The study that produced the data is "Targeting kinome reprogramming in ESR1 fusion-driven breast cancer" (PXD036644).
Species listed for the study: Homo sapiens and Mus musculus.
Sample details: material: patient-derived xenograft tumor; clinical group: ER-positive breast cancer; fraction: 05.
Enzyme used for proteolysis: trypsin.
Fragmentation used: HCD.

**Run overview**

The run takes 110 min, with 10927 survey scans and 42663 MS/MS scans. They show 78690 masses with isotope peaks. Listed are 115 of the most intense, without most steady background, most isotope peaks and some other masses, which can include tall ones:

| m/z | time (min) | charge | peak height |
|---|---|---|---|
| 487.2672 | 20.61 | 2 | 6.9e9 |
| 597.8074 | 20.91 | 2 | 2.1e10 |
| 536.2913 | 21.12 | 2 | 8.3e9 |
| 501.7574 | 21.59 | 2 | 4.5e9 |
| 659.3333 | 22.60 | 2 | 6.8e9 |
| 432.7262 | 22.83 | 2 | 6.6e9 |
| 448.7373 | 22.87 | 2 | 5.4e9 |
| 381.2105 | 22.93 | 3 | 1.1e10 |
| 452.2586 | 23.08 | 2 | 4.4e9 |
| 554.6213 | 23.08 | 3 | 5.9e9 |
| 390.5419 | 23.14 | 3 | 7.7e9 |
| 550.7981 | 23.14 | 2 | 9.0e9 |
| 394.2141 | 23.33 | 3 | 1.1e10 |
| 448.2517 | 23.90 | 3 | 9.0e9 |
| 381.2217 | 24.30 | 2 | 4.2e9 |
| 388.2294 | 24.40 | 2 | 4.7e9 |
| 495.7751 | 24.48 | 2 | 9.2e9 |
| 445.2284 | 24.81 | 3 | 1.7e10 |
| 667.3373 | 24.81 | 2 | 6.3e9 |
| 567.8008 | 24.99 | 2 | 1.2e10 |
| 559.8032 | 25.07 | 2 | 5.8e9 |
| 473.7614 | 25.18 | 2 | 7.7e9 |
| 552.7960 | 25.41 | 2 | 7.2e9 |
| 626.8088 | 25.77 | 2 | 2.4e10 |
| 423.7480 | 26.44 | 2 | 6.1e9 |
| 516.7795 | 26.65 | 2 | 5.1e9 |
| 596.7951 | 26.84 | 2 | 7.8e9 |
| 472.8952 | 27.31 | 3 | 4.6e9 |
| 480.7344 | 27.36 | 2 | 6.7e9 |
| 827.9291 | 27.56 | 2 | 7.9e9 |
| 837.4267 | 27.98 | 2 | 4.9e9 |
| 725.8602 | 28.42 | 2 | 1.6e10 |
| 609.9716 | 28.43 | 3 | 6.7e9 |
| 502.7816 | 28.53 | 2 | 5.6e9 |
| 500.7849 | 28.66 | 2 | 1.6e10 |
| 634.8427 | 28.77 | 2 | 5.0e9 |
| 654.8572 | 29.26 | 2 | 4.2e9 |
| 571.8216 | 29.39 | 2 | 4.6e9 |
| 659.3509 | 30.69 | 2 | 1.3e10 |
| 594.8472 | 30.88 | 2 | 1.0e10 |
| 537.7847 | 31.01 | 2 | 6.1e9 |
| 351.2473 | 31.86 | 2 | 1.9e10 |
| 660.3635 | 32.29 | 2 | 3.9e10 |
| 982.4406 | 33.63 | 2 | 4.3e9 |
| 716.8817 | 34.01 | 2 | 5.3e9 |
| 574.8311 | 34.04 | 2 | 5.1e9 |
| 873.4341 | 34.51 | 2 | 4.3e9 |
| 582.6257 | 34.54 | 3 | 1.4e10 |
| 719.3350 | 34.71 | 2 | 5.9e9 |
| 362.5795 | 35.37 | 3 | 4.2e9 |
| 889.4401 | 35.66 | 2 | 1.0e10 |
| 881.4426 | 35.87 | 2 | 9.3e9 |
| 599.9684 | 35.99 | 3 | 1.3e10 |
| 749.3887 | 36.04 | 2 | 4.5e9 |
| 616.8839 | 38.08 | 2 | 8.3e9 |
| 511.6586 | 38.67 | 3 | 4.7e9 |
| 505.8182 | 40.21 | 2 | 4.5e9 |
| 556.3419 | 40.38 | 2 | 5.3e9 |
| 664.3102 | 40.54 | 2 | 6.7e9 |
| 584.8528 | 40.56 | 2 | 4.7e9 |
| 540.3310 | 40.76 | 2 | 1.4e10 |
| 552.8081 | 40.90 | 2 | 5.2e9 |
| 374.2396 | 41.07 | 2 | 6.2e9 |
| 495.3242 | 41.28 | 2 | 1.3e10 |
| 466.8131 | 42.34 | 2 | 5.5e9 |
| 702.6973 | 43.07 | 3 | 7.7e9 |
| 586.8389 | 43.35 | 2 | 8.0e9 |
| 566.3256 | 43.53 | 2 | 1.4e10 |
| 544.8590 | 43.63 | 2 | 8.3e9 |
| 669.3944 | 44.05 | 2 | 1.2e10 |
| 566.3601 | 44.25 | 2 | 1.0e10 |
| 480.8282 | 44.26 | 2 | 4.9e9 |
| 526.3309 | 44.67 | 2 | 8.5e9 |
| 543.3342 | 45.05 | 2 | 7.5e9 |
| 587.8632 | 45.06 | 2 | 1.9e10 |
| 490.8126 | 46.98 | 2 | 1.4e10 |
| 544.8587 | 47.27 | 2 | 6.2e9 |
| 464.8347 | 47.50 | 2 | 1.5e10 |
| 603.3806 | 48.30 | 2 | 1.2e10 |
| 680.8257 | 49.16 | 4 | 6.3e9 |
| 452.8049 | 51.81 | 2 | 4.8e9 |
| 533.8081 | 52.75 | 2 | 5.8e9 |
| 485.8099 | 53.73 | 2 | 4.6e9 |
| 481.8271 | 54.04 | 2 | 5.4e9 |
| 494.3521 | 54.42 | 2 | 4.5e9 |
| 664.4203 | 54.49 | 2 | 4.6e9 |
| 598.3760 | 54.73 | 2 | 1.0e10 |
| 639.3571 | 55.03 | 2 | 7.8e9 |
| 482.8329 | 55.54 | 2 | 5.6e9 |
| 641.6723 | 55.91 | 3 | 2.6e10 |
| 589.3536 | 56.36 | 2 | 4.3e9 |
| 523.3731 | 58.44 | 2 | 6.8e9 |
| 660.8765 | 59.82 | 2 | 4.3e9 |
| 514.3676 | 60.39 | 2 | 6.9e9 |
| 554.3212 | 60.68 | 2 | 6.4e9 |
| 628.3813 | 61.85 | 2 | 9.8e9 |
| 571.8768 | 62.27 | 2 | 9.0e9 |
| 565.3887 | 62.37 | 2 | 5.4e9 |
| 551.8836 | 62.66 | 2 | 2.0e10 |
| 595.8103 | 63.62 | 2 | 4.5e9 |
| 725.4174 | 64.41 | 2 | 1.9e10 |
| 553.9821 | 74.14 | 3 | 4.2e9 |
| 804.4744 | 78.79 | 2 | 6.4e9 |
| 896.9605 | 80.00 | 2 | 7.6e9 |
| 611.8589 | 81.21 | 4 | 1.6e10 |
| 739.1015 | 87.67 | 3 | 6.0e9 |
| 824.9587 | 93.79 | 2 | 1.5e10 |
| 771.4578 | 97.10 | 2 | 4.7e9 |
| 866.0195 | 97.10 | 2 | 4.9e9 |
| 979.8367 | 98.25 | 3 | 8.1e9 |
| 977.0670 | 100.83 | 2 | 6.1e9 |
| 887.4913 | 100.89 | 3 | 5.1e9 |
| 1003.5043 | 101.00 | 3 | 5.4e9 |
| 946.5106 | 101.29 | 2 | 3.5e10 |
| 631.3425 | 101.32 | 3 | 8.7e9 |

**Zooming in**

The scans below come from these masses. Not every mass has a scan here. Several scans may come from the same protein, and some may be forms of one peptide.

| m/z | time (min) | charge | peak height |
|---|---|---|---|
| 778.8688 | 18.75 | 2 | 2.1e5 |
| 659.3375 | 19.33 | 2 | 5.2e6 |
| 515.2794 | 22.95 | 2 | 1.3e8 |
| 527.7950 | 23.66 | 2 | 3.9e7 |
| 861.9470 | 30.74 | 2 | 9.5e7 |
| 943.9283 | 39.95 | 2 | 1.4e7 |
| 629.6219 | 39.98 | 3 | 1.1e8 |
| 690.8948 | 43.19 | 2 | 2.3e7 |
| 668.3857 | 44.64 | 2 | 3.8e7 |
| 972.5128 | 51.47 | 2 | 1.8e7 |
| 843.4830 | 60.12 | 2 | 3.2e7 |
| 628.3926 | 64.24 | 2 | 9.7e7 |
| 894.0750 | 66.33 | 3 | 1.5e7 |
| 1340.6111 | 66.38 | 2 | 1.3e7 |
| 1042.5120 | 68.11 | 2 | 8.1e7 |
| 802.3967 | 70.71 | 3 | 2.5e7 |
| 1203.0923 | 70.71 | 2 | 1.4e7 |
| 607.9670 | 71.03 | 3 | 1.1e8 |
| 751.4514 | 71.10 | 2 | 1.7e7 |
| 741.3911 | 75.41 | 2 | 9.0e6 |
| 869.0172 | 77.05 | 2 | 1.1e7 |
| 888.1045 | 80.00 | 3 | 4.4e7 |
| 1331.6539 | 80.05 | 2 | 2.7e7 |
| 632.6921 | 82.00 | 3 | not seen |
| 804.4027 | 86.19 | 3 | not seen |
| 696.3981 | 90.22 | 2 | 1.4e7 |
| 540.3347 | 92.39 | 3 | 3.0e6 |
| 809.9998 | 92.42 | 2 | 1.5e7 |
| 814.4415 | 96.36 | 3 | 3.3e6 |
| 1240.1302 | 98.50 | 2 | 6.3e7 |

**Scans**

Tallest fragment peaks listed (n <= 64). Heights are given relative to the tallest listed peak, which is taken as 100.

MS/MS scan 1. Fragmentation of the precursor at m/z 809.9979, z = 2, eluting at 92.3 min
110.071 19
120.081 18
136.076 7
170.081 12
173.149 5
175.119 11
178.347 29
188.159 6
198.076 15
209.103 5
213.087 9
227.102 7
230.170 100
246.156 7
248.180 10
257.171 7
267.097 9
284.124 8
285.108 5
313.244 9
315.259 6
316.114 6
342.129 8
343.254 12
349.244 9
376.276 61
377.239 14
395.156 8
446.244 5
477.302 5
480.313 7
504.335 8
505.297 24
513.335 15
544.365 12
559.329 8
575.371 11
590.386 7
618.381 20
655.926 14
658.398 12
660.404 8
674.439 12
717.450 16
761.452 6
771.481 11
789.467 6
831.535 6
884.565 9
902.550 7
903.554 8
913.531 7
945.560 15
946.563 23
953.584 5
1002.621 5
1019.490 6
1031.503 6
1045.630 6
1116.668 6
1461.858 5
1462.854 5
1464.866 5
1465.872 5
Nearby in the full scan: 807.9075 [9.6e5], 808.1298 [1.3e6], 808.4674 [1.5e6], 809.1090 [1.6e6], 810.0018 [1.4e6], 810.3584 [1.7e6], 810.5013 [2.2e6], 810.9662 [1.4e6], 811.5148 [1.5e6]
Annotated peaks: imm F (120.08) | intact tag (230.17) | a1 (349.24) | y1 (376.28) | b1 (377.24) | a2 (477.30) | y2 (504.34) | b2 (505.30) | y3 (575.37) | a3 (590.39) | b3 (618.38) | y4 (674.44) | b4 (717.45) | y5 (789.47) | y6 (902.55) | y6 M+1 (903.55) | b6 (945.56)
Proposed peptide: [TMT6plex]-FQLVLDVAQK[TMT6plex], 99%

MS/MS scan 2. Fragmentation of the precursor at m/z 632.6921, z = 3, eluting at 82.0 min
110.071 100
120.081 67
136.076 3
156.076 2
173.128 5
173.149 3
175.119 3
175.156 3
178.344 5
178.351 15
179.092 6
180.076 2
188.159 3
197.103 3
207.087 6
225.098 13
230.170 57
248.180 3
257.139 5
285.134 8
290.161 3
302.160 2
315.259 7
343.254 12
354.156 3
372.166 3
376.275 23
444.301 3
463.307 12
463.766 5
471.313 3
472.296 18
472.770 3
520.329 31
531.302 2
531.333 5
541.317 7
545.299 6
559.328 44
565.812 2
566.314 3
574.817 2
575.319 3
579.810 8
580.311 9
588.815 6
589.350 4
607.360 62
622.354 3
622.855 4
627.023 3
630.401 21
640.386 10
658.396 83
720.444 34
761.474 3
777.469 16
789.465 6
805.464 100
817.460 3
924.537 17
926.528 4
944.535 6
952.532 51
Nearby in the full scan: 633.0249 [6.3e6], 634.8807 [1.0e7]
Annotated peaks: imm H (110.07) | imm F (120.08) | HS-CO internal (197.10) | HS-H2O internal (207.09) | HS internal (225.10) | intact tag (230.17) | FH-CO internal (257.14) | FH internal (285.13) | a1 (315.26) | b1 (343.25) | FHS-H2O internal (354.16) | FHS internal (372.17) | y1 (376.28) | a2 (444.30) | y2 (463.31) | y7-H2O^2+ (463.77) | b2 (472.30) | y7^2+ (472.77) | y3 (520.33) | a3 (531.33) | b3-H2O (541.32) | b7^2+ (545.30) | b3 (559.33) | b8-H2O^2+ (579.81) | b8-H2O^2+ M+1 (580.31) | b8^2+ (588.82) | y4-H2O (589.35) | y4 (607.36) | a4 (630.40) | b4-H2O (640.39) | b4 (658.40) | y5 (720.44) | a5 (777.47) | y6-H2O (789.47) | b5 (805.46) | a6 (924.54) | y7-H2O (926.53) | y7 (944.54) | b6 (952.53)
Proposed peptide: [TMT6plex]-LESVFFHSLSGSK[TMT6plex], 99%

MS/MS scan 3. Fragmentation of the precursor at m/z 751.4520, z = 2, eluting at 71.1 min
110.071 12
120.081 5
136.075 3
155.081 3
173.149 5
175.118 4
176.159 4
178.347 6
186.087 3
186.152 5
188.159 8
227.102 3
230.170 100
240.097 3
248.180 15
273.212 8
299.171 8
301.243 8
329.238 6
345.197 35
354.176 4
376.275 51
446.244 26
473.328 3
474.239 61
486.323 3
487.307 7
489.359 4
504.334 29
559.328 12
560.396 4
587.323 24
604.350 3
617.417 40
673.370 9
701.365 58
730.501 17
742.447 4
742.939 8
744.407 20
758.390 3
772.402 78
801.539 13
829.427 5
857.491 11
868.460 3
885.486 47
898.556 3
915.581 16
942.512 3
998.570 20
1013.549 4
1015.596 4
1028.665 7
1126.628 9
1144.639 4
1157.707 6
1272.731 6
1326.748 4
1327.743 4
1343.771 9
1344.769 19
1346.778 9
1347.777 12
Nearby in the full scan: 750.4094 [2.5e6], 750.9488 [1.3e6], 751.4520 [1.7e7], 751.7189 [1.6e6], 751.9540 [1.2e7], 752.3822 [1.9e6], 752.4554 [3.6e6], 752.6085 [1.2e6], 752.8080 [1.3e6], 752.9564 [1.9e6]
Annotated peaks: NA internal (186.09) | intact tag (230.17) | INA internal (299.17) | b1 (345.20) | y1 (376.28) | a2 (446.24) | b2 (474.24) | y2-H2O (486.32) | y2-NH3 (487.31) | y2 (504.33) | a3 (559.33) | b3 (587.32) | y3 (617.42) | a4 (673.37) | b4 (701.37) | y4 (730.50) | p-H2O^2+ (742.45) | p-NH3^2+ (742.94) | a5 (744.41) | b5 (772.40) | y5 (801.54) | a6 (857.49) | b6-NH3 (868.46) | b6 (885.49) | y6-NH3 (898.56) | y6 (915.58) | b7 (998.57) | y7 (1028.67) | b8 (1126.63) | y8 (1157.71)
Proposed peptide: [TMT6plex]-DEINAILQK[TMT6plex], 99%

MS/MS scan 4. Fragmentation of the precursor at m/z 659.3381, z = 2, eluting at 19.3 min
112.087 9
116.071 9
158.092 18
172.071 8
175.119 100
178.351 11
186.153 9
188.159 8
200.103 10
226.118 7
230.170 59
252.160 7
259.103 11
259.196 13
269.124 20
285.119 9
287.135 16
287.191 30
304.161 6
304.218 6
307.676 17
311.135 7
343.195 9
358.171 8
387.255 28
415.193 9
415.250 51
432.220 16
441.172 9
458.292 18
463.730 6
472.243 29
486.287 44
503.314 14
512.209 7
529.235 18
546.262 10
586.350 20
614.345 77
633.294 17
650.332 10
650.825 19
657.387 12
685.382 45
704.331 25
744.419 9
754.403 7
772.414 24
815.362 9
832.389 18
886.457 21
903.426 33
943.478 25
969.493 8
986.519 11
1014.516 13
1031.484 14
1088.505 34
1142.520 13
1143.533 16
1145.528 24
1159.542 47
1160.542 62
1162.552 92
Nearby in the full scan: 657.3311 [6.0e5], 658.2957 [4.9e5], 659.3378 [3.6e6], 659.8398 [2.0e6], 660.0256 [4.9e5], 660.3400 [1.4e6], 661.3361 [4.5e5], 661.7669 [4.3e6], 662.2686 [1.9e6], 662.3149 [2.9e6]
Annotated peaks: imm R-NH3 (112.09) | y1-NH3 (158.09) | NG internal (172.07) | y1 (175.12) | QA internal (200.10) | intact tag (230.17) | SNG internal (259.10) | a1 (259.20) | y2-NH3 (287.14) | b1 (287.19) | y2 (304.16) | y3-NH3 (358.17) | a2 (387.26) | y4-NH3 (415.19) | b2 (415.25) | y4 (432.22) | a3 (458.29) | b3 (486.29) | y5-NH3 (529.24) | y5 (546.26) | a4 (586.35) | b4 (614.35) | y6 (633.29) | p-H2O^2+ (650.33) | p-NH3^2+ (650.83) | a5 (657.39) | b5 (685.38) | y7 (704.33) | a6 (744.42) | b6-H2O (754.40) | b6 (772.41) | y8-NH3 (815.36) | y8 (832.39) | b7 (886.46) | y9 (903.43) | b8 (943.48) | a9 (986.52) | b9 (1014.52) | y10 (1031.48)
Proposed peptide: [TMT6plex]-GQAQASNGAER, 99%

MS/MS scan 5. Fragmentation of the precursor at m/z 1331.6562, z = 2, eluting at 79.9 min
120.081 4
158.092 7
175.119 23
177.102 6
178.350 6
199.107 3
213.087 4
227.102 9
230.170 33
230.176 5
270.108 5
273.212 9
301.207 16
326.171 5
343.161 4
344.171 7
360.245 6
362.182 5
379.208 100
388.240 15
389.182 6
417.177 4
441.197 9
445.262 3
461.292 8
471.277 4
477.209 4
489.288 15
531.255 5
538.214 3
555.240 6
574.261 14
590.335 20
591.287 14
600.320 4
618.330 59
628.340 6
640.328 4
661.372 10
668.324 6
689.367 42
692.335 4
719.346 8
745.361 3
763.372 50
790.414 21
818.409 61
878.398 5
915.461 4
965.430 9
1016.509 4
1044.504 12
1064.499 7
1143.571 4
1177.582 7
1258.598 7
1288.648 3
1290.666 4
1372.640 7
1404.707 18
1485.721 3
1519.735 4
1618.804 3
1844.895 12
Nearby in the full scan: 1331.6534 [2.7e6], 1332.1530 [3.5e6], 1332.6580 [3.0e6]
Annotated peaks: imm F (120.08) | y1-NH3 (158.09) | y1 (175.12) | TP internal (199.11) | PD internal (213.09) | EP internal (227.10) | intact tag (230.17) | PDG internal (270.11) | a1 (273.21) | b1 (301.21) | PEV internal (326.17) | DNL internal (343.16) | a2 (360.25) | y3-NH3 (362.18) | y3 (379.21) | b2 (388.24) | PDGF internal (417.18) | PEVD internal (441.20) | a3 (461.29) | b3-H2O (471.28) | y4-NH3 (477.21) | b3 (489.29) | PEVDN internal (555.24) | y5-NH3 (574.26) | a4 (590.34) | y5 (591.29) | b4-H2O (600.32) | b4 (618.33) | a5 (661.37) | PEVDNL internal (668.32) | b5 (689.37) | y6 (692.34) | y7-H2O (745.36) | y7 (763.37) | a6 (790.41) | b6 (818.41) | y8 (878.40) | b7 (915.46) | y9 (965.43) | a8 (1016.51) | b8 (1044.50) | y10 (1064.50) | b9 (1143.57) | y11 (1177.58) | b10 (1258.60) | y12 (1290.67) | b11 (1372.64) | y13 (1404.71) | b12 (1485.72) | y14 (1519.74) | y15 (1618.80) | y17 (1844.90)
Proposed peptide: [TMT6plex]-ASTEAEPEVDNLLVSDATPDGFR, 99%

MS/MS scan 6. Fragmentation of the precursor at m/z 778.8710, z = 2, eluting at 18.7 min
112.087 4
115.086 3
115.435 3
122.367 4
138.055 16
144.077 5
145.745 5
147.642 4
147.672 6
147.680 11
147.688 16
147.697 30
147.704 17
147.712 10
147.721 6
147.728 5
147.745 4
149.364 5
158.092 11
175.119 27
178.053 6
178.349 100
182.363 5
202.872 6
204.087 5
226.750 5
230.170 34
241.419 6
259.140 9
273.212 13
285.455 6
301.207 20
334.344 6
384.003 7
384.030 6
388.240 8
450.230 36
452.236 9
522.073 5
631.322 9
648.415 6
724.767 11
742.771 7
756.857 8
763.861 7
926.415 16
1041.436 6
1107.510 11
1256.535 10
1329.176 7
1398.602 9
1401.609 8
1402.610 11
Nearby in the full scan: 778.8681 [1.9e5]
Annotated peaks: -
Proposed peptide: no reliable match

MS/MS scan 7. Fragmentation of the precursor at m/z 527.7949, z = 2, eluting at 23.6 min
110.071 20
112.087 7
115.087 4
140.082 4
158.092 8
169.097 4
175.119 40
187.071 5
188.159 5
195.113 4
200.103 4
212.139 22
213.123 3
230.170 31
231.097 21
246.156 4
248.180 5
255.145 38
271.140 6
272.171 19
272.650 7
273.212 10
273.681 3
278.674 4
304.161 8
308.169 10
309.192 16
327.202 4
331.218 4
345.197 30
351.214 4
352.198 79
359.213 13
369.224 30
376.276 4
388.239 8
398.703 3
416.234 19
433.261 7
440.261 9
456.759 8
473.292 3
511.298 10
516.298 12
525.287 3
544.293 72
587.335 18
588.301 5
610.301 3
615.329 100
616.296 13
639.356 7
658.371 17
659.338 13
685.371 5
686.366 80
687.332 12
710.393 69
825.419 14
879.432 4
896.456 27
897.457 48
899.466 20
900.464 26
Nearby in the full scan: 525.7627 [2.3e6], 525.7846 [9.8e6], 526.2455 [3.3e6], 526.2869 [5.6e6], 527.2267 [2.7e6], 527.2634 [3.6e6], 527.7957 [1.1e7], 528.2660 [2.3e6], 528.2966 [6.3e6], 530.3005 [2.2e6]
Annotated peaks: imm R-NH3 (112.09) | y1-NH3 (158.09) | AP internal (169.10) | y1 (175.12) | PP internal (195.11) | AQ internal (200.10) | intact tag (230.17) | y2-NH3 (255.15) | AQA internal (271.14) | y2 (272.17) | b1 (345.20) | y3-H2O (351.21) | y3-NH3 (352.20) | y3 (369.22) | a2 (388.24) | b2 (416.23) | y4 (440.26) | y5 (511.30) | a3 (516.30) | b3 (544.29) | a4 (587.34) | b4 (615.33) | y6 (639.36) | a5 (658.37) | b5 (686.37) | y7 (710.39)
Proposed peptide: [TMT6plex]-DAQAAPPR, 99%

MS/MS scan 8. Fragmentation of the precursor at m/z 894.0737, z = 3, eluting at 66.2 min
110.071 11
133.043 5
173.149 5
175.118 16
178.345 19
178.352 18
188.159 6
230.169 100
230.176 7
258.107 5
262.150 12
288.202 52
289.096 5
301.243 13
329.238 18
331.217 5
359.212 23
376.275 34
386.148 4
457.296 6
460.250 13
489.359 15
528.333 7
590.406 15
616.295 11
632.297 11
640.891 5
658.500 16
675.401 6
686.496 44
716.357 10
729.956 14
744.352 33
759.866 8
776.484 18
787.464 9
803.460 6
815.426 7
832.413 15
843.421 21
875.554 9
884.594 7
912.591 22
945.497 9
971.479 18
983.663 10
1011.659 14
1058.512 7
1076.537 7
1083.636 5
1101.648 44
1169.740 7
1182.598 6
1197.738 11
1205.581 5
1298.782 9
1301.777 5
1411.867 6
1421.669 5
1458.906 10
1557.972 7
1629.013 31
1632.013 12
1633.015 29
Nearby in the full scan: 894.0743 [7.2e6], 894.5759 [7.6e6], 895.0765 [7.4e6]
Annotated peaks: imm C(cam) (133.04) | y1 (175.12) | intact tag (230.17) | y2 (288.20) | a1 (331.22) | b1 (359.21) | PC[Carbamidomethyl]Q internal (386.15) | y4 (460.25) | b3 (616.30) | y6 (632.30) | a4 (716.36) | b4 (744.35) | a5 (815.43) | y8 (832.41) | b5 (843.42) | y9 (945.50) | b6 (971.48) | b7 (1058.51) | y10 (1076.54) | y11 (1205.58)
Proposed peptide: [TMT6plex]-EPC[Carbamidomethyl]QVQSC[Carbamidomethyl]QEEMISLGDGDIR, 99%

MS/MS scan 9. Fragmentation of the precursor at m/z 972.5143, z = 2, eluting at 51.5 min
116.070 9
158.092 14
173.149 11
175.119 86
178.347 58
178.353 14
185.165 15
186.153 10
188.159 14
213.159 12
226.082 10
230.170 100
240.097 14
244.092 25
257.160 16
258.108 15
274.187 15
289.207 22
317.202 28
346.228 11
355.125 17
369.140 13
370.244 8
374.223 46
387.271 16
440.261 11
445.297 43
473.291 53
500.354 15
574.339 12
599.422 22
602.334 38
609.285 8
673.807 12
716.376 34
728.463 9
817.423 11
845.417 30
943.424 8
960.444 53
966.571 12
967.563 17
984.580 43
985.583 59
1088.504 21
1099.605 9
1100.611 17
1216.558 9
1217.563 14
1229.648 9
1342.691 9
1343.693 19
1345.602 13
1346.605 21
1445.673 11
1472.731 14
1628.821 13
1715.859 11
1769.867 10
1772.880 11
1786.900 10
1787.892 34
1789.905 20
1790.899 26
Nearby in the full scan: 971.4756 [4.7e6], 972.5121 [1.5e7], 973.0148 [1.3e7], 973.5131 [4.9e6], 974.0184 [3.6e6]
Annotated peaks: y1-NH3 (158.09) | y1 (175.12) | VI-CO internal (185.17) | VI internal (213.16) | EN-H2O internal (226.08) | intact tag (230.17) | QE-H2O internal (240.10) | EN internal (244.09) | y2-NH3 (257.16) | QE internal (258.11) | y2 (274.19) | a1 (289.21) | b1 (317.20) | a2 (346.23) | y3-NH3 (370.24) | b2 (374.22) | y3 (387.27) | a3 (445.30) | b3 (473.29) | y4 (500.35) | a4 (574.34) | y5 (599.42) | b4 (602.33) | b5 (716.38) | y6 (728.46) | a6 (817.42) | b6 (845.42) | b7-NH3 (943.42) | b7 (960.44) | y8-H2O (966.57) | y8-NH3 (967.56) | y8 (984.58) | b8 (1088.50) | y9 (1099.61) | b9 (1216.56) | y11 (1342.69) | b10 (1345.60)
Proposed peptide: [TMT6plex]-SGVENEDQQEVILVR, 99%

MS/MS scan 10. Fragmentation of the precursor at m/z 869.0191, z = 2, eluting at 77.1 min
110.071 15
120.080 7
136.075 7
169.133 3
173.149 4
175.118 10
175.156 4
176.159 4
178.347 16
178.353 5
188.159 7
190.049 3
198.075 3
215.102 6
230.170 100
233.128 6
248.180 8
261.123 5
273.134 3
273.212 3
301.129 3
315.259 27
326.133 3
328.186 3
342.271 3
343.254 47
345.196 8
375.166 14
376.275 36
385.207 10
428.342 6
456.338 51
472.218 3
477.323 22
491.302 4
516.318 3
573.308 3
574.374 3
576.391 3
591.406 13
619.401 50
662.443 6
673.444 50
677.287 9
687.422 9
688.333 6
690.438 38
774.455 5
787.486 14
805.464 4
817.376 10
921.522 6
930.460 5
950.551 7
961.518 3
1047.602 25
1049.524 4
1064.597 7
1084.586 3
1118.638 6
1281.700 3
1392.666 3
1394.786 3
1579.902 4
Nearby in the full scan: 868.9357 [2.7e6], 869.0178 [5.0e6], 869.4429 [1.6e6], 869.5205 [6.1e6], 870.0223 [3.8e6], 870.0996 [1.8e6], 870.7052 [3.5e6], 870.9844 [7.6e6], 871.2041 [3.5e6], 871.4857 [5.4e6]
Annotated peaks: imm Y (136.08) | intact tag (230.17) | PY-CO internal (233.13) | PY internal (261.12) | a1 (315.26) | b1 (343.25) | PYN internal (375.17) | y1 (376.28) | a2 (428.34) | b2 (456.34) | PYNP internal (472.22) | y2 (477.32) | y3 (576.39) | a3 (591.41) | b3 (619.40) | a4 (662.44) | y4 (673.44) | b4 (690.44) | b5 (787.49) | b6 (950.55) | y7 (1047.60) | b7 (1064.60) | y8 (1118.64) | y9 (1281.70) | y10 (1394.79)
Proposed peptide: [TMT6plex]-ILYAPYNPVTK[TMT6plex], 99%

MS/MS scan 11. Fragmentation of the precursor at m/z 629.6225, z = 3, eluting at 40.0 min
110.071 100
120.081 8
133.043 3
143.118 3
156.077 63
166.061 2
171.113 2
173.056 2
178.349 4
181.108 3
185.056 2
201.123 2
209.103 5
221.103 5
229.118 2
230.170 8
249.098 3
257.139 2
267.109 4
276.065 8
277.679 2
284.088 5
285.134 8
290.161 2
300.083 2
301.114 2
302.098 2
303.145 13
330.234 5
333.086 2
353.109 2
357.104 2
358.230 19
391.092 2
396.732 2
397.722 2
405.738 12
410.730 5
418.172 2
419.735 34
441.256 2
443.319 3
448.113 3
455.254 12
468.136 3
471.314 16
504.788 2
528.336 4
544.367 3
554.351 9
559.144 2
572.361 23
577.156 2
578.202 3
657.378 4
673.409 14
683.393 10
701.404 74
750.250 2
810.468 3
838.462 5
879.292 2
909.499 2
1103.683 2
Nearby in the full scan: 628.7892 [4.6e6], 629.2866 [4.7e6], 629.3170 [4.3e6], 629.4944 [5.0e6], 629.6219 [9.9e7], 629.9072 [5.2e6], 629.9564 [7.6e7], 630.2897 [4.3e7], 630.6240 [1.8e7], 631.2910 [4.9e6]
Annotated peaks: imm H (110.07) | imm F (120.08) | imm C(cam) (133.04) | AV-CO internal (143.12) | y1 (156.08) | AV internal (171.11) | GD internal (173.06) | HA-CO internal (181.11) | VE-CO internal (201.12) | HA internal (209.10) | VE internal (229.12) | intact tag (230.17) | EH-H2O internal (249.10) | EH internal (267.11) | DC[Carbamidomethyl] internal (276.07) | EGD-H2O internal (284.09) | y2-H2O (285.13) | EGD internal (302.10) | y2 (303.15) | a1 (330.23) | GDC[Carbamidomethyl] internal (333.09) | b1 (358.23) | DC[Carbamidomethyl]D internal (391.09) | b5-H2O^2+ (410.73) | y3 (418.17) | b5^2+ (419.74) | a2 (443.32) | GDC[Carbamidomethyl]D internal (448.11) | b6^2+ (455.25) | b2 (471.31) | b7^2+ (504.79) | a3 (544.37) | b3-H2O (554.35) | b3 (572.36) | y4 (578.20) | a4 (673.41) | b4-H2O (683.39) | b4 (701.40) | y6 (750.25) | a5 (810.47) | b5 (838.46) | y7 (879.29) | b6 (909.50)
Proposed peptide: [TMT6plex]-QLTEHAVEGDC[Carbamidomethyl]DFH, 99%

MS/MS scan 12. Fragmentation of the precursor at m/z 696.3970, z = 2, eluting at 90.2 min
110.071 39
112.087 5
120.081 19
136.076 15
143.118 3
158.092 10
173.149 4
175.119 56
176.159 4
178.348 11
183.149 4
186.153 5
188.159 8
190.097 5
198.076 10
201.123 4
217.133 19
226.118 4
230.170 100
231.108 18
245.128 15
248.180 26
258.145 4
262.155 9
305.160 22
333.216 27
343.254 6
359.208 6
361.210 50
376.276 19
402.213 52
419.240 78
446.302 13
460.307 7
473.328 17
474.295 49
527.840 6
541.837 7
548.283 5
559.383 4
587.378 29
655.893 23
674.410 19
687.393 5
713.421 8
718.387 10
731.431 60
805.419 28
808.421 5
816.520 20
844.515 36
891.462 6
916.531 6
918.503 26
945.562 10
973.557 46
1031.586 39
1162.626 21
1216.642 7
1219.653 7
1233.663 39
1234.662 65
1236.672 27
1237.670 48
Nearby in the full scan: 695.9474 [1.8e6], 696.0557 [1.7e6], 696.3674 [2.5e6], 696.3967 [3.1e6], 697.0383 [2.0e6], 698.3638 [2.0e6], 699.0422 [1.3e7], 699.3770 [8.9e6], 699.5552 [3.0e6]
Annotated peaks: imm R-NH3 (112.09) | imm F (120.08) | y1-NH3 (158.09) | y1 (175.12) | LS internal (201.12) | PF-CO internal (217.13) | intact tag (230.17) | PF internal (245.13) | LSG internal (258.15) | y2-NH3 (305.16) | a1 (333.22) | b1 (361.21) | y3-NH3 (402.21) | y3 (419.24) | a2 (446.30) | b2 (474.30) | y4 (548.28) | a3 (559.38) | b3 (587.38) | b4 (674.41) | p-H2O^2+ (687.39) | b5-H2O (713.42) | y6 (718.39) | b5 (731.43) | y7 (805.42) | a6 (816.52) | b6 (844.52) | y8 (918.50) | a7 (945.56) | b7 (973.56) | y9 (1031.59)
Proposed peptide: [TMT6plex]-MLLSGLEPFR, 99%

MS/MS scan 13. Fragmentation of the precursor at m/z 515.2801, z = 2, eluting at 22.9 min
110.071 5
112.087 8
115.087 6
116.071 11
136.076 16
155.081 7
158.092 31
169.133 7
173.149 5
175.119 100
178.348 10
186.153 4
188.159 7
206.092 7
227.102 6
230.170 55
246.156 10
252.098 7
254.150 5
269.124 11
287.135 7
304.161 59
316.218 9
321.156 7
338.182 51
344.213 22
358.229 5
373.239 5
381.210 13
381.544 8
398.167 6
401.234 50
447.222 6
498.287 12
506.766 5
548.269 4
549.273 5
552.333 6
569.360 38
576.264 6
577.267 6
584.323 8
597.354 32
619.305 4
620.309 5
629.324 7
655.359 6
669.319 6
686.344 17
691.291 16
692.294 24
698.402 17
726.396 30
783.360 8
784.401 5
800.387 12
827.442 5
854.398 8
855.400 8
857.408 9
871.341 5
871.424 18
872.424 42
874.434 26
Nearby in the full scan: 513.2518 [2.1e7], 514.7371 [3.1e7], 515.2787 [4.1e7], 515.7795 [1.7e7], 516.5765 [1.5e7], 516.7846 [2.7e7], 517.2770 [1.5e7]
Annotated peaks: imm R-NH3 (112.09) | GP internal (155.08) | y1-NH3 (158.09) | y1 (175.12) | intact tag (230.17) | GPV internal (254.15) | y2-NH3 (287.14) | y2 (304.16) | a1 (316.22) | b1 (344.21) | a2 (373.24) | b2 (401.23) | b3 (498.29) | p-NH3^2+ (506.77) | a4 (569.36) | b4 (597.35) | y5 (629.32) | y6-NH3 (669.32) | y6 (686.34) | a5 (698.40) | b5 (726.40)
Proposed peptide: [TMT6plex]-NGPVEER, 99%

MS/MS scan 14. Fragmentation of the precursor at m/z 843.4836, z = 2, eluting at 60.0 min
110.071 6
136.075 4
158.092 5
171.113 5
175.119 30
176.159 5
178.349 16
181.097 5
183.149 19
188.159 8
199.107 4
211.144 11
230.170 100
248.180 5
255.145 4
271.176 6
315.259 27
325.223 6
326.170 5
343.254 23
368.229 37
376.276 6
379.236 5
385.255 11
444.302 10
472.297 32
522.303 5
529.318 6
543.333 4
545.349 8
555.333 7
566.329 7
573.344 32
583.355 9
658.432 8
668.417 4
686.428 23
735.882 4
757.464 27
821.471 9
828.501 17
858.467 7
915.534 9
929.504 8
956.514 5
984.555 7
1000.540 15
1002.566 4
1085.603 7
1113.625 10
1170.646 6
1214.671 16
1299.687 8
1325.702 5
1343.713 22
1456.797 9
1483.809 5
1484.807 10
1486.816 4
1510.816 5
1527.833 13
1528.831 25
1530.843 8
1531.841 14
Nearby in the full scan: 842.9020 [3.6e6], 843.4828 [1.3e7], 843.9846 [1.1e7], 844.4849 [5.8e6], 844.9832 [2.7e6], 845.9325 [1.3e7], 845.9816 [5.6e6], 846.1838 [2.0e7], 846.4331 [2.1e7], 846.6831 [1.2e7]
Annotated peaks: y1-NH3 (158.09) | TP-CO internal (171.11) | y1 (175.12) | TP-H2O internal (181.10) | PI-CO internal (183.15) | TP internal (199.11) | PI internal (211.14) | intact tag (230.17) | y2-NH3 (271.18) | a1 (315.26) | b1 (343.25) | y3-NH3 (368.23) | y3 (385.26) | a2 (444.30) | b2 (472.30) | a3 (545.35) | b3-H2O (555.33) | y5-NH3 (566.33) | b3 (573.34) | y5 (583.36) | a4 (658.43) | b4-H2O (668.42) | b4 (686.43) | b5 (757.46) | b6 (828.50) | y8 (858.47) | b7 (915.53) | y9 (929.50) | b8-H2O (984.56) | y10 (1000.54) | b8 (1002.57) | b9-H2O (1085.60) | y11 (1113.63) | y12 (1214.67) | y13-H2O (1325.70) | y13 (1343.71)
Proposed peptide: [TMT6plex]-IETIAASSTPTPIR, 99%

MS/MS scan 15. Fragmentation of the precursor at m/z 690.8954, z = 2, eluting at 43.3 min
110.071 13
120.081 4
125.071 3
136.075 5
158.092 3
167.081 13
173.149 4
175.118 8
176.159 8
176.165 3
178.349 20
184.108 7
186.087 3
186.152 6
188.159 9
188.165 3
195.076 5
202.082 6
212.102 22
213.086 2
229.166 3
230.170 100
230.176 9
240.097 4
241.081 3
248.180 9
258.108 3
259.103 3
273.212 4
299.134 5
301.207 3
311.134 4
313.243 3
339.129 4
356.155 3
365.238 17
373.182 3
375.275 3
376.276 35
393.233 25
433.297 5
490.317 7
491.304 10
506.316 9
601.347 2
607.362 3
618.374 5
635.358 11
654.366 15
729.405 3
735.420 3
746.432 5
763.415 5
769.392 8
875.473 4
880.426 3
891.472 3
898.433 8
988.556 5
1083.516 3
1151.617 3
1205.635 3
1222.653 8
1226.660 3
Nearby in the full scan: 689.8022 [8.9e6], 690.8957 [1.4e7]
Annotated peaks: imm Y (136.08) | intact tag (230.17) | a1 (365.24) | y1 (376.28) | b1 (393.23) | y2 (490.32) | b2 (506.32) | y3-NH3 (601.35) | a3 (607.36) | y3 (618.37) | b3 (635.36) | y4-NH3 (729.41) | a4 (735.42) | y4 (746.43) | b4 (763.42) | y5 (875.47) | b5 (891.47) | y6 (988.56)
Proposed peptide: [TMT6plex]-YLEQQNK[TMT6plex], 99%

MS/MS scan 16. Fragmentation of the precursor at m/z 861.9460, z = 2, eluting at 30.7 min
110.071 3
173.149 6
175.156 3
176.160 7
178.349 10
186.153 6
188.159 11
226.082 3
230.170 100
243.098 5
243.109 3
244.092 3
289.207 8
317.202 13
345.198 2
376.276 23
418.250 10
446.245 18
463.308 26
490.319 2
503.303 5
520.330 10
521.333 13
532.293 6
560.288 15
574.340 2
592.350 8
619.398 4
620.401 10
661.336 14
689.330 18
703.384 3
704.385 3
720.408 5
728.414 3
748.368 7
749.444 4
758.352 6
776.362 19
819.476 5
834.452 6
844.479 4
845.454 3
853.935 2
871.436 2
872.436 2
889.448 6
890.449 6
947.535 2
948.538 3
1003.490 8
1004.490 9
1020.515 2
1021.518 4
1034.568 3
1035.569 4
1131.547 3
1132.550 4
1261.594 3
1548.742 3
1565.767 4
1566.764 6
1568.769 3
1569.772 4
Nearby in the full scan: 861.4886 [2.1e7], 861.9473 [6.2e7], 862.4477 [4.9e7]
Annotated peaks: EN-H2O internal (226.08) | intact tag (230.17) | NQ internal (243.11) | EN internal (244.09) | a1 (289.21) | b1 (317.20) | y1 (376.28) | a2 (418.25) | b2 (446.25) | y2 (463.31) | a3 (532.29) | b3 (560.29) | y3-H2O (574.34) | y3 (592.35) | a4 (661.34) | b4 (689.33) | y4-NH3 (703.38) | y4 (720.41) | a5 (748.37) | b5-H2O (758.35) | b5 (776.36) | y5 (834.45) | b6-H2O (871.44) | b6-H2O M+1 (872.44) | b6 (889.45) | b6 M+1 (890.45) | y6 (947.54) | b7 (1003.49) | b7 M+1 (1004.49) | y7 (1034.57) | b8 (1131.55) | b8 M+1 (1132.55)
Proposed peptide: [TMT6plex]-SENESLNQESK[TMT6plex], 99%

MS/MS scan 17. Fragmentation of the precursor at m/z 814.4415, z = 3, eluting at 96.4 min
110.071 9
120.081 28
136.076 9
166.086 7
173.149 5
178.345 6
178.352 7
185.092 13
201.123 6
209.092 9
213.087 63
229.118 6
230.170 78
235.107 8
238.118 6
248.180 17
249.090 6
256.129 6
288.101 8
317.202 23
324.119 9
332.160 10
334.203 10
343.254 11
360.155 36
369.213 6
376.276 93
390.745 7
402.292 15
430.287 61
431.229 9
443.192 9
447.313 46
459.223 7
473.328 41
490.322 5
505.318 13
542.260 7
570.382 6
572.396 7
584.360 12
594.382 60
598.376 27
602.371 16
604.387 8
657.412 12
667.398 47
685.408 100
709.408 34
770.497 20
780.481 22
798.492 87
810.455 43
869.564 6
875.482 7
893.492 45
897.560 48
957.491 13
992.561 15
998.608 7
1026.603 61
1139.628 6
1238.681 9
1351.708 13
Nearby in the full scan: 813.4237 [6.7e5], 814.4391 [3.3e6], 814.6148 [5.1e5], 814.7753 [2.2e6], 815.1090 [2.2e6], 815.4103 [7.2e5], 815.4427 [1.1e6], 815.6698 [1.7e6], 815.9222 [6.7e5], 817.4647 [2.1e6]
Annotated peaks: imm F (120.08) | PD-CO internal (185.09) | SL internal (201.12) | PD internal (213.09) | VE internal (229.12) | intact tag (230.17) | PAS-H2O internal (238.12) | M[Oxidation]T internal (249.09) | PAS internal (256.13) | b1 (317.20) | PDF internal (360.16) | LPAS internal (369.21) | y1 (376.28) | a2 (402.29) | b2 (430.29) | y2 (447.31) | PDFV internal (459.22) | a4 (570.38) | y3 (594.38) | b4 (598.38) | a5 (657.41) | b5-H2O (667.40) | b5 (685.41) | y4 (709.41) | a6 (770.50) | b6-H2O (780.48) | b6 (798.49) | y5 (810.46) | a7 (869.56) | y6-CH4SO (893.49) | b7 (897.56) | y6 (957.49) | y7-CH4SO (992.56) | a8 (998.61) | b8 (1026.60) | y8-CH4SO (1139.63) | b10 (1238.68) | y10-CH4SO (1351.71)
Proposed peptide: [TMT6plex]-SLPASLVEPDFVM[Oxidation]TDFAK[TMT6plex], 99%

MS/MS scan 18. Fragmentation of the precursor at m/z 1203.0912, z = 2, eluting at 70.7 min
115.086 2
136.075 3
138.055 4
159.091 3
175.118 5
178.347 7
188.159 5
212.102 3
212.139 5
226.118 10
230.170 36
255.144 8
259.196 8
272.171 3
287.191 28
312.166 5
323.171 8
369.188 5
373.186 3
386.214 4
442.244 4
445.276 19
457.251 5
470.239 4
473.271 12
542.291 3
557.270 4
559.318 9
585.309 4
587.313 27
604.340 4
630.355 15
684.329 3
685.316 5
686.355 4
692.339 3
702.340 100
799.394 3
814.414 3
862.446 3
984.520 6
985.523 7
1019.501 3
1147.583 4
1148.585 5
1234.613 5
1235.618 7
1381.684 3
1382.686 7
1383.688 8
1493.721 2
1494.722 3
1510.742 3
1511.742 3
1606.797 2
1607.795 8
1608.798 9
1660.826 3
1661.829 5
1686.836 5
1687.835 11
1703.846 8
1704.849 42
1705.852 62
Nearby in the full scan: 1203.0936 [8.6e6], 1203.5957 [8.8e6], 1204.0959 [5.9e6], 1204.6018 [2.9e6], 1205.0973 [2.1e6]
Annotated peaks: imm Y (136.08) | imm W (159.09) | y1 (175.12) | GGP internal (212.10) | PQ internal (226.12) | intact tag (230.17) | y2-NH3 (255.14) | a1 (259.20) | y2 (272.17) | b1 (287.19) | y3-NH3 (312.17) | PPQ internal (323.17) | y4-NH3 (369.19) | PQF internal (373.19) | y4 (386.21) | a2 (445.28) | y5 (457.25) | PPQF internal (470.24) | b2 (473.27) | PPQFS internal (557.27) | a3 (559.32) | y6 (585.31) | b3 (587.31) | b4-H2O (684.33) | b4-NH3 (685.32) | y7 (686.36) | b4 (702.34) | b5 (799.39) | y8 (814.41) | y10 (984.52) | y10 M+1 (985.52) | y11 (1147.58) | y11 M+1 (1148.59) | y12 (1234.61) | y13 (1381.68) | y15 (1606.80) | y16 (1703.85)
Proposed peptide: [TMT6plex]-GWNDPPQFSYGLQTQAGGPR, 99%

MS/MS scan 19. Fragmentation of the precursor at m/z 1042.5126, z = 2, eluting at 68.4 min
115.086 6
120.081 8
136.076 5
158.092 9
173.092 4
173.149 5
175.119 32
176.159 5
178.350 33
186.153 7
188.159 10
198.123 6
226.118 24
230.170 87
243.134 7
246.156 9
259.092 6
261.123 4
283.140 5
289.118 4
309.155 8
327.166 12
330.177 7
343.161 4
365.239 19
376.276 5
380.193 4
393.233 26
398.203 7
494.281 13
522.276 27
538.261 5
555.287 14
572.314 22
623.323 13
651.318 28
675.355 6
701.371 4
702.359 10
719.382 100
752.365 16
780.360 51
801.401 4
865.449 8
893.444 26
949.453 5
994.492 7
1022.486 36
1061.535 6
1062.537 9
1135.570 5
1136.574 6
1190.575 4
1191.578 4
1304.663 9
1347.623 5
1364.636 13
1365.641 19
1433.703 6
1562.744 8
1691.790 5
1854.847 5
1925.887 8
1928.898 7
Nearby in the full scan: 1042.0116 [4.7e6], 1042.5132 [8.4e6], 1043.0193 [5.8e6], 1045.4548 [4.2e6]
Annotated peaks: imm F (120.08) | imm Y (136.08) | y1-NH3 (158.09) | TA internal (173.09) | y1 (175.12) | PQ-CO internal (198.12) | PQ internal (226.12) | intact tag (230.17) | EL internal (243.13) | y2 (246.16) | EE internal (259.09) | PQT-H2O internal (309.16) | PQT internal (327.17) | y3-NH3 (330.18) | IND internal (343.16) | a1 (365.24) | b1 (393.23) | PQTA internal (398.20) | a2 (494.28) | b2 (522.28) | y5-NH3 (555.29) | y5 (572.31) | a3 (623.32) | b3 (651.32) | y6-H2O (701.37) | y6-NH3 (702.36) | y6 (719.38) | a4 (752.37) | b4 (780.36) | a5 (865.45) | b5 (893.44) | a6 (994.49) | b6 (1022.49) | y9 (1061.54) | y9 M+1 (1062.54) | b7 (1135.57) | b7 M+1 (1136.57) | y10 (1190.58) | y10 M+1 (1191.58) | b9-NH3 (1347.62) | b9 (1364.64) | b9 M+1 (1365.64)
Proposed peptide: [TMT6plex]-YEEELEINDFPQTAR isolated at M+1, 90%

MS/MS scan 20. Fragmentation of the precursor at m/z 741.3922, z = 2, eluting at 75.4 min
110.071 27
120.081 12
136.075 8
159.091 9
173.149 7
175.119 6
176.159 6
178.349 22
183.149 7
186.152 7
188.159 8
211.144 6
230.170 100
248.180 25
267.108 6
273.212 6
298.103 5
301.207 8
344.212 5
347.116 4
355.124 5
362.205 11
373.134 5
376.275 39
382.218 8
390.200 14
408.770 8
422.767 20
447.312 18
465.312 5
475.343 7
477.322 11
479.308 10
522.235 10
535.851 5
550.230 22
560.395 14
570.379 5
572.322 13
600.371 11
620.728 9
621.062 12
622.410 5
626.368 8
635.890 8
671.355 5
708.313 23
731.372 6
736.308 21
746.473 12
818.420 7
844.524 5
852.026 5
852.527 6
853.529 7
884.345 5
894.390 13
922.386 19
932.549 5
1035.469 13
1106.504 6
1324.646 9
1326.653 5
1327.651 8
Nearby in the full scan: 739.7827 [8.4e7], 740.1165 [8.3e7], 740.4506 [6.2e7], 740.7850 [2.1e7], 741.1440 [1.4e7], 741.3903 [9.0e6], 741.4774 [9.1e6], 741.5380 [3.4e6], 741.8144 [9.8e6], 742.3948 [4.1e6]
Annotated peaks: imm W (159.09) | intact tag (230.17) | a1 (362.21) | y1 (376.28) | b1 (390.20) | y2 (447.31) | a2 (522.24) | b2 (550.23) | y3 (560.40) | a3 (708.31) | b3 (736.31) | y4 (746.47) | a4 (894.39) | b4 (922.39) | y5 (932.55) | b5 (1035.47) | b6 (1106.50)
Proposed peptide: [TMT6plex]-C[Carbamidomethyl]C[Carbamidomethyl]WWLAK[TMT6plex], 99%

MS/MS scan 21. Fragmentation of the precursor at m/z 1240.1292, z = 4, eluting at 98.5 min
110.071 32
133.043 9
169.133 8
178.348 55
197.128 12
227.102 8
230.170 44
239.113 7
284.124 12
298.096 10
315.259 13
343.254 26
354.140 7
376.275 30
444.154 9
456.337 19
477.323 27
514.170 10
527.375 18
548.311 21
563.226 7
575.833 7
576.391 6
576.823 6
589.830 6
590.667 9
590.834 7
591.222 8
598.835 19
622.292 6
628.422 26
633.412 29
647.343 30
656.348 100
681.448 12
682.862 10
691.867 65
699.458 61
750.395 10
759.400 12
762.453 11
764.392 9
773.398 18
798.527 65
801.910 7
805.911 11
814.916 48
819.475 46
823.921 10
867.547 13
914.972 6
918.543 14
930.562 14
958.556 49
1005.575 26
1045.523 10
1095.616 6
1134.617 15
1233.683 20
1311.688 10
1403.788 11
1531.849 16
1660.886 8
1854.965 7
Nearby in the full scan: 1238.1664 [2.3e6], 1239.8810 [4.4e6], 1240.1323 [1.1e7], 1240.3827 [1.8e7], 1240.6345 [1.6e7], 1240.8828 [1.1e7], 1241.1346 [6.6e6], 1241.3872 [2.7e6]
Annotated peaks: -
Proposed peptide: unidentified

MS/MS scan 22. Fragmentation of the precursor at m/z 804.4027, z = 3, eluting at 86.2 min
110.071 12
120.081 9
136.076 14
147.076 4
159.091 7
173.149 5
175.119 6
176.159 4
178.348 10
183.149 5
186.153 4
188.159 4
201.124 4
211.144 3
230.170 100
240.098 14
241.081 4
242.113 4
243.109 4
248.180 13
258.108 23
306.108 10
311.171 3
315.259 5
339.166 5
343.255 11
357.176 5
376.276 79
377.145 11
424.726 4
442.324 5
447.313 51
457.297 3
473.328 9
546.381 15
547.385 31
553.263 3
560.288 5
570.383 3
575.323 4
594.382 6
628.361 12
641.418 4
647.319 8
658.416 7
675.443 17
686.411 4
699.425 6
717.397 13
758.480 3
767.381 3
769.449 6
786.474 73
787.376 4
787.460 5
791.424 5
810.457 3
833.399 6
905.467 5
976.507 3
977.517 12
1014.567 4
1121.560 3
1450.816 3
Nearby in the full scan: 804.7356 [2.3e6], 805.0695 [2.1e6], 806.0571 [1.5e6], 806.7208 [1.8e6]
Annotated peaks: -
Proposed peptide: unassigned

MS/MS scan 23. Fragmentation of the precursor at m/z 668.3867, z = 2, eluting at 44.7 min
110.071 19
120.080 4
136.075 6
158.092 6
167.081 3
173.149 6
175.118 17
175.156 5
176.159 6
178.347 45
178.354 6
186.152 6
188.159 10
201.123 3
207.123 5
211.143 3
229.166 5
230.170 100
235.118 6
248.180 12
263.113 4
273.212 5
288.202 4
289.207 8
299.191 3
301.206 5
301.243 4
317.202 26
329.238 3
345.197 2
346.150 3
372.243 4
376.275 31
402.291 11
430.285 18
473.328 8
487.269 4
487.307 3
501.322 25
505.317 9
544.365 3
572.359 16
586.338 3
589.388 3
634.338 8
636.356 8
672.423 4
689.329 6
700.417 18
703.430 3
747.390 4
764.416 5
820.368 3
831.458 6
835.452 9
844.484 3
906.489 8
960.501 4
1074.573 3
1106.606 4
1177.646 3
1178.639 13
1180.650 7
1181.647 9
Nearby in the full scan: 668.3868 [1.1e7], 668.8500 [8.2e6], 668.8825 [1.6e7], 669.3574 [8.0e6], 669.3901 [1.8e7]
Annotated peaks: intact tag (230.17) | a1 (289.21) | b1 (317.20) | y1 (376.28) | a2 (402.29) | b2 (430.29) | a3 (473.33) | y2-H2O (487.31) | b3 (501.32) | y2 (505.32) | a4 (544.37) | b4 (572.36) | y3 (636.36) | a5 (672.42) | b5 (700.42) | y4-NH3 (747.39) | y4 (764.42) | b6 (831.46) | y5 (835.45) | y6 (906.49) | b7 (960.50)
Proposed peptide: [TMT6plex]-SLAAQMEK[TMT6plex], 99%

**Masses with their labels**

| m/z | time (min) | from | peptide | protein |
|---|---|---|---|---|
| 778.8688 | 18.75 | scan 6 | unassigned | - |
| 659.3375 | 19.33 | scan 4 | [TMT6plex]-GQAQASNGAER | GRAMD4 |
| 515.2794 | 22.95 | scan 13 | [TMT6plex]-NGPVEER | MTR |
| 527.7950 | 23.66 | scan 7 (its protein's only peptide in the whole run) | [TMT6plex]-DAQAAPPR | HGSNAT (rests on one peptide) |
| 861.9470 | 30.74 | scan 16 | [TMT6plex]-SENESLNQESK[TMT6plex] | SETD3 |
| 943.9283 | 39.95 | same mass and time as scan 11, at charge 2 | [TMT6plex]-QLTEHAVEGDC[Carbamidomethyl]DFH | Ahsg |
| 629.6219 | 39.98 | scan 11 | [TMT6plex]-QLTEHAVEGDC[Carbamidomethyl]DFH | Ahsg |
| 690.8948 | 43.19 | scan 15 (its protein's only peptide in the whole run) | [TMT6plex]-YLEQQNK[TMT6plex] | NEFM (rests on one peptide) |
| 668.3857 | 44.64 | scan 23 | [TMT6plex]-SLAAQMEK[TMT6plex] | CWF19L2 |
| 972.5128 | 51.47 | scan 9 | [TMT6plex]-SGVENEDQQEVILVR | CWF19L2 |
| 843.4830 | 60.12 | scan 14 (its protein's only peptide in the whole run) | [TMT6plex]-IETIAASSTPTPIR | AGAP3 (rests on one peptide) |
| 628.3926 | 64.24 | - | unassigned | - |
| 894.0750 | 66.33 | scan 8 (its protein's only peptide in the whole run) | [TMT6plex]-EPC[Carbamidomethyl]QVQSC[Carbamidomethyl]QEEMISLGDGDIR | NCAPH (rests on one peptide) |
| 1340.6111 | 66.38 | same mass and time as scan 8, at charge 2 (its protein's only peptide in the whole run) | [TMT6plex]-EPC[Carbamidomethyl]QVQSC[Carbamidomethyl]QEEMISLGDGDIR | NCAPH (rests on one peptide) |
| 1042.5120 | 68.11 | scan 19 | [TMT6plex]-YEEELEINDFPQTAR isolated at M+1 | DDX46 |
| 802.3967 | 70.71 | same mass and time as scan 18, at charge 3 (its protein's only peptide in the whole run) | [TMT6plex]-GWNDPPQFSYGLQTQAGGPR | SRA1 (rests on one peptide) |
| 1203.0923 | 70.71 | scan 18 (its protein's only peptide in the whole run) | [TMT6plex]-GWNDPPQFSYGLQTQAGGPR | SRA1 (rests on one peptide) |
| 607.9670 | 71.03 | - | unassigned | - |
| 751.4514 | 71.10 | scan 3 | [TMT6plex]-DEINAILQK[TMT6plex] | MTR |
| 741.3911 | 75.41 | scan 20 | [TMT6plex]-C[Carbamidomethyl]C[Carbamidomethyl]WWLAK[TMT6plex] | FMR1 |
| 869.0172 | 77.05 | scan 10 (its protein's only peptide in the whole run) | [TMT6plex]-ILYAPYNPVTK[TMT6plex] | ABCA12 (rests on one peptide) |
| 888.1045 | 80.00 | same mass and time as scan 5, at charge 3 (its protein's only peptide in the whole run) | [TMT6plex]-ASTEAEPEVDNLLVSDATPDGFR | TNC (rests on one peptide) |
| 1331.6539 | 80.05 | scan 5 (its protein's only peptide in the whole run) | [TMT6plex]-ASTEAEPEVDNLLVSDATPDGFR | TNC (rests on one peptide) |
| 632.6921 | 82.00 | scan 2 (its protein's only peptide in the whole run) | [TMT6plex]-LESVFFHSLSGSK[TMT6plex] | SRFBP1 (rests on one peptide) |
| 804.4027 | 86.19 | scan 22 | unassigned | - |
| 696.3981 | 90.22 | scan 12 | [TMT6plex]-MLLSGLEPFR | MTR |
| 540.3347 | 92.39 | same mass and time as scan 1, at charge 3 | [TMT6plex]-FQLVLDVAQK[TMT6plex] | GRAMD4 |
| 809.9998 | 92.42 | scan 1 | [TMT6plex]-FQLVLDVAQK[TMT6plex] | GRAMD4 |
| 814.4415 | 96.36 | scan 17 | [TMT6plex]-SLPASLVEPDFVM[Oxidation]TDFAK[TMT6plex] | Uba1 |
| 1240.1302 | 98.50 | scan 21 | unassigned | - |

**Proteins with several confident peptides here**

- Scans 1 and 4: 2 peptides of GRAM domain-containing protein 4 (GRAMD4, Q6IC98). These scans cover residues 147-157 and 299-308 of its 578 residues.
- Scans 3, 12 and 13: 3 peptides of Methionine synthase (MTR, Q99707). These scans cover residues 20-28, 355-364 and 668-674 of its 1265 residues.
- Scans 9 and 23: 2 peptides of CWF19-like protein 2 (CWF19L2, Q2TBE0). These scans cover residues 536-550 and 667-674 of its 894 residues.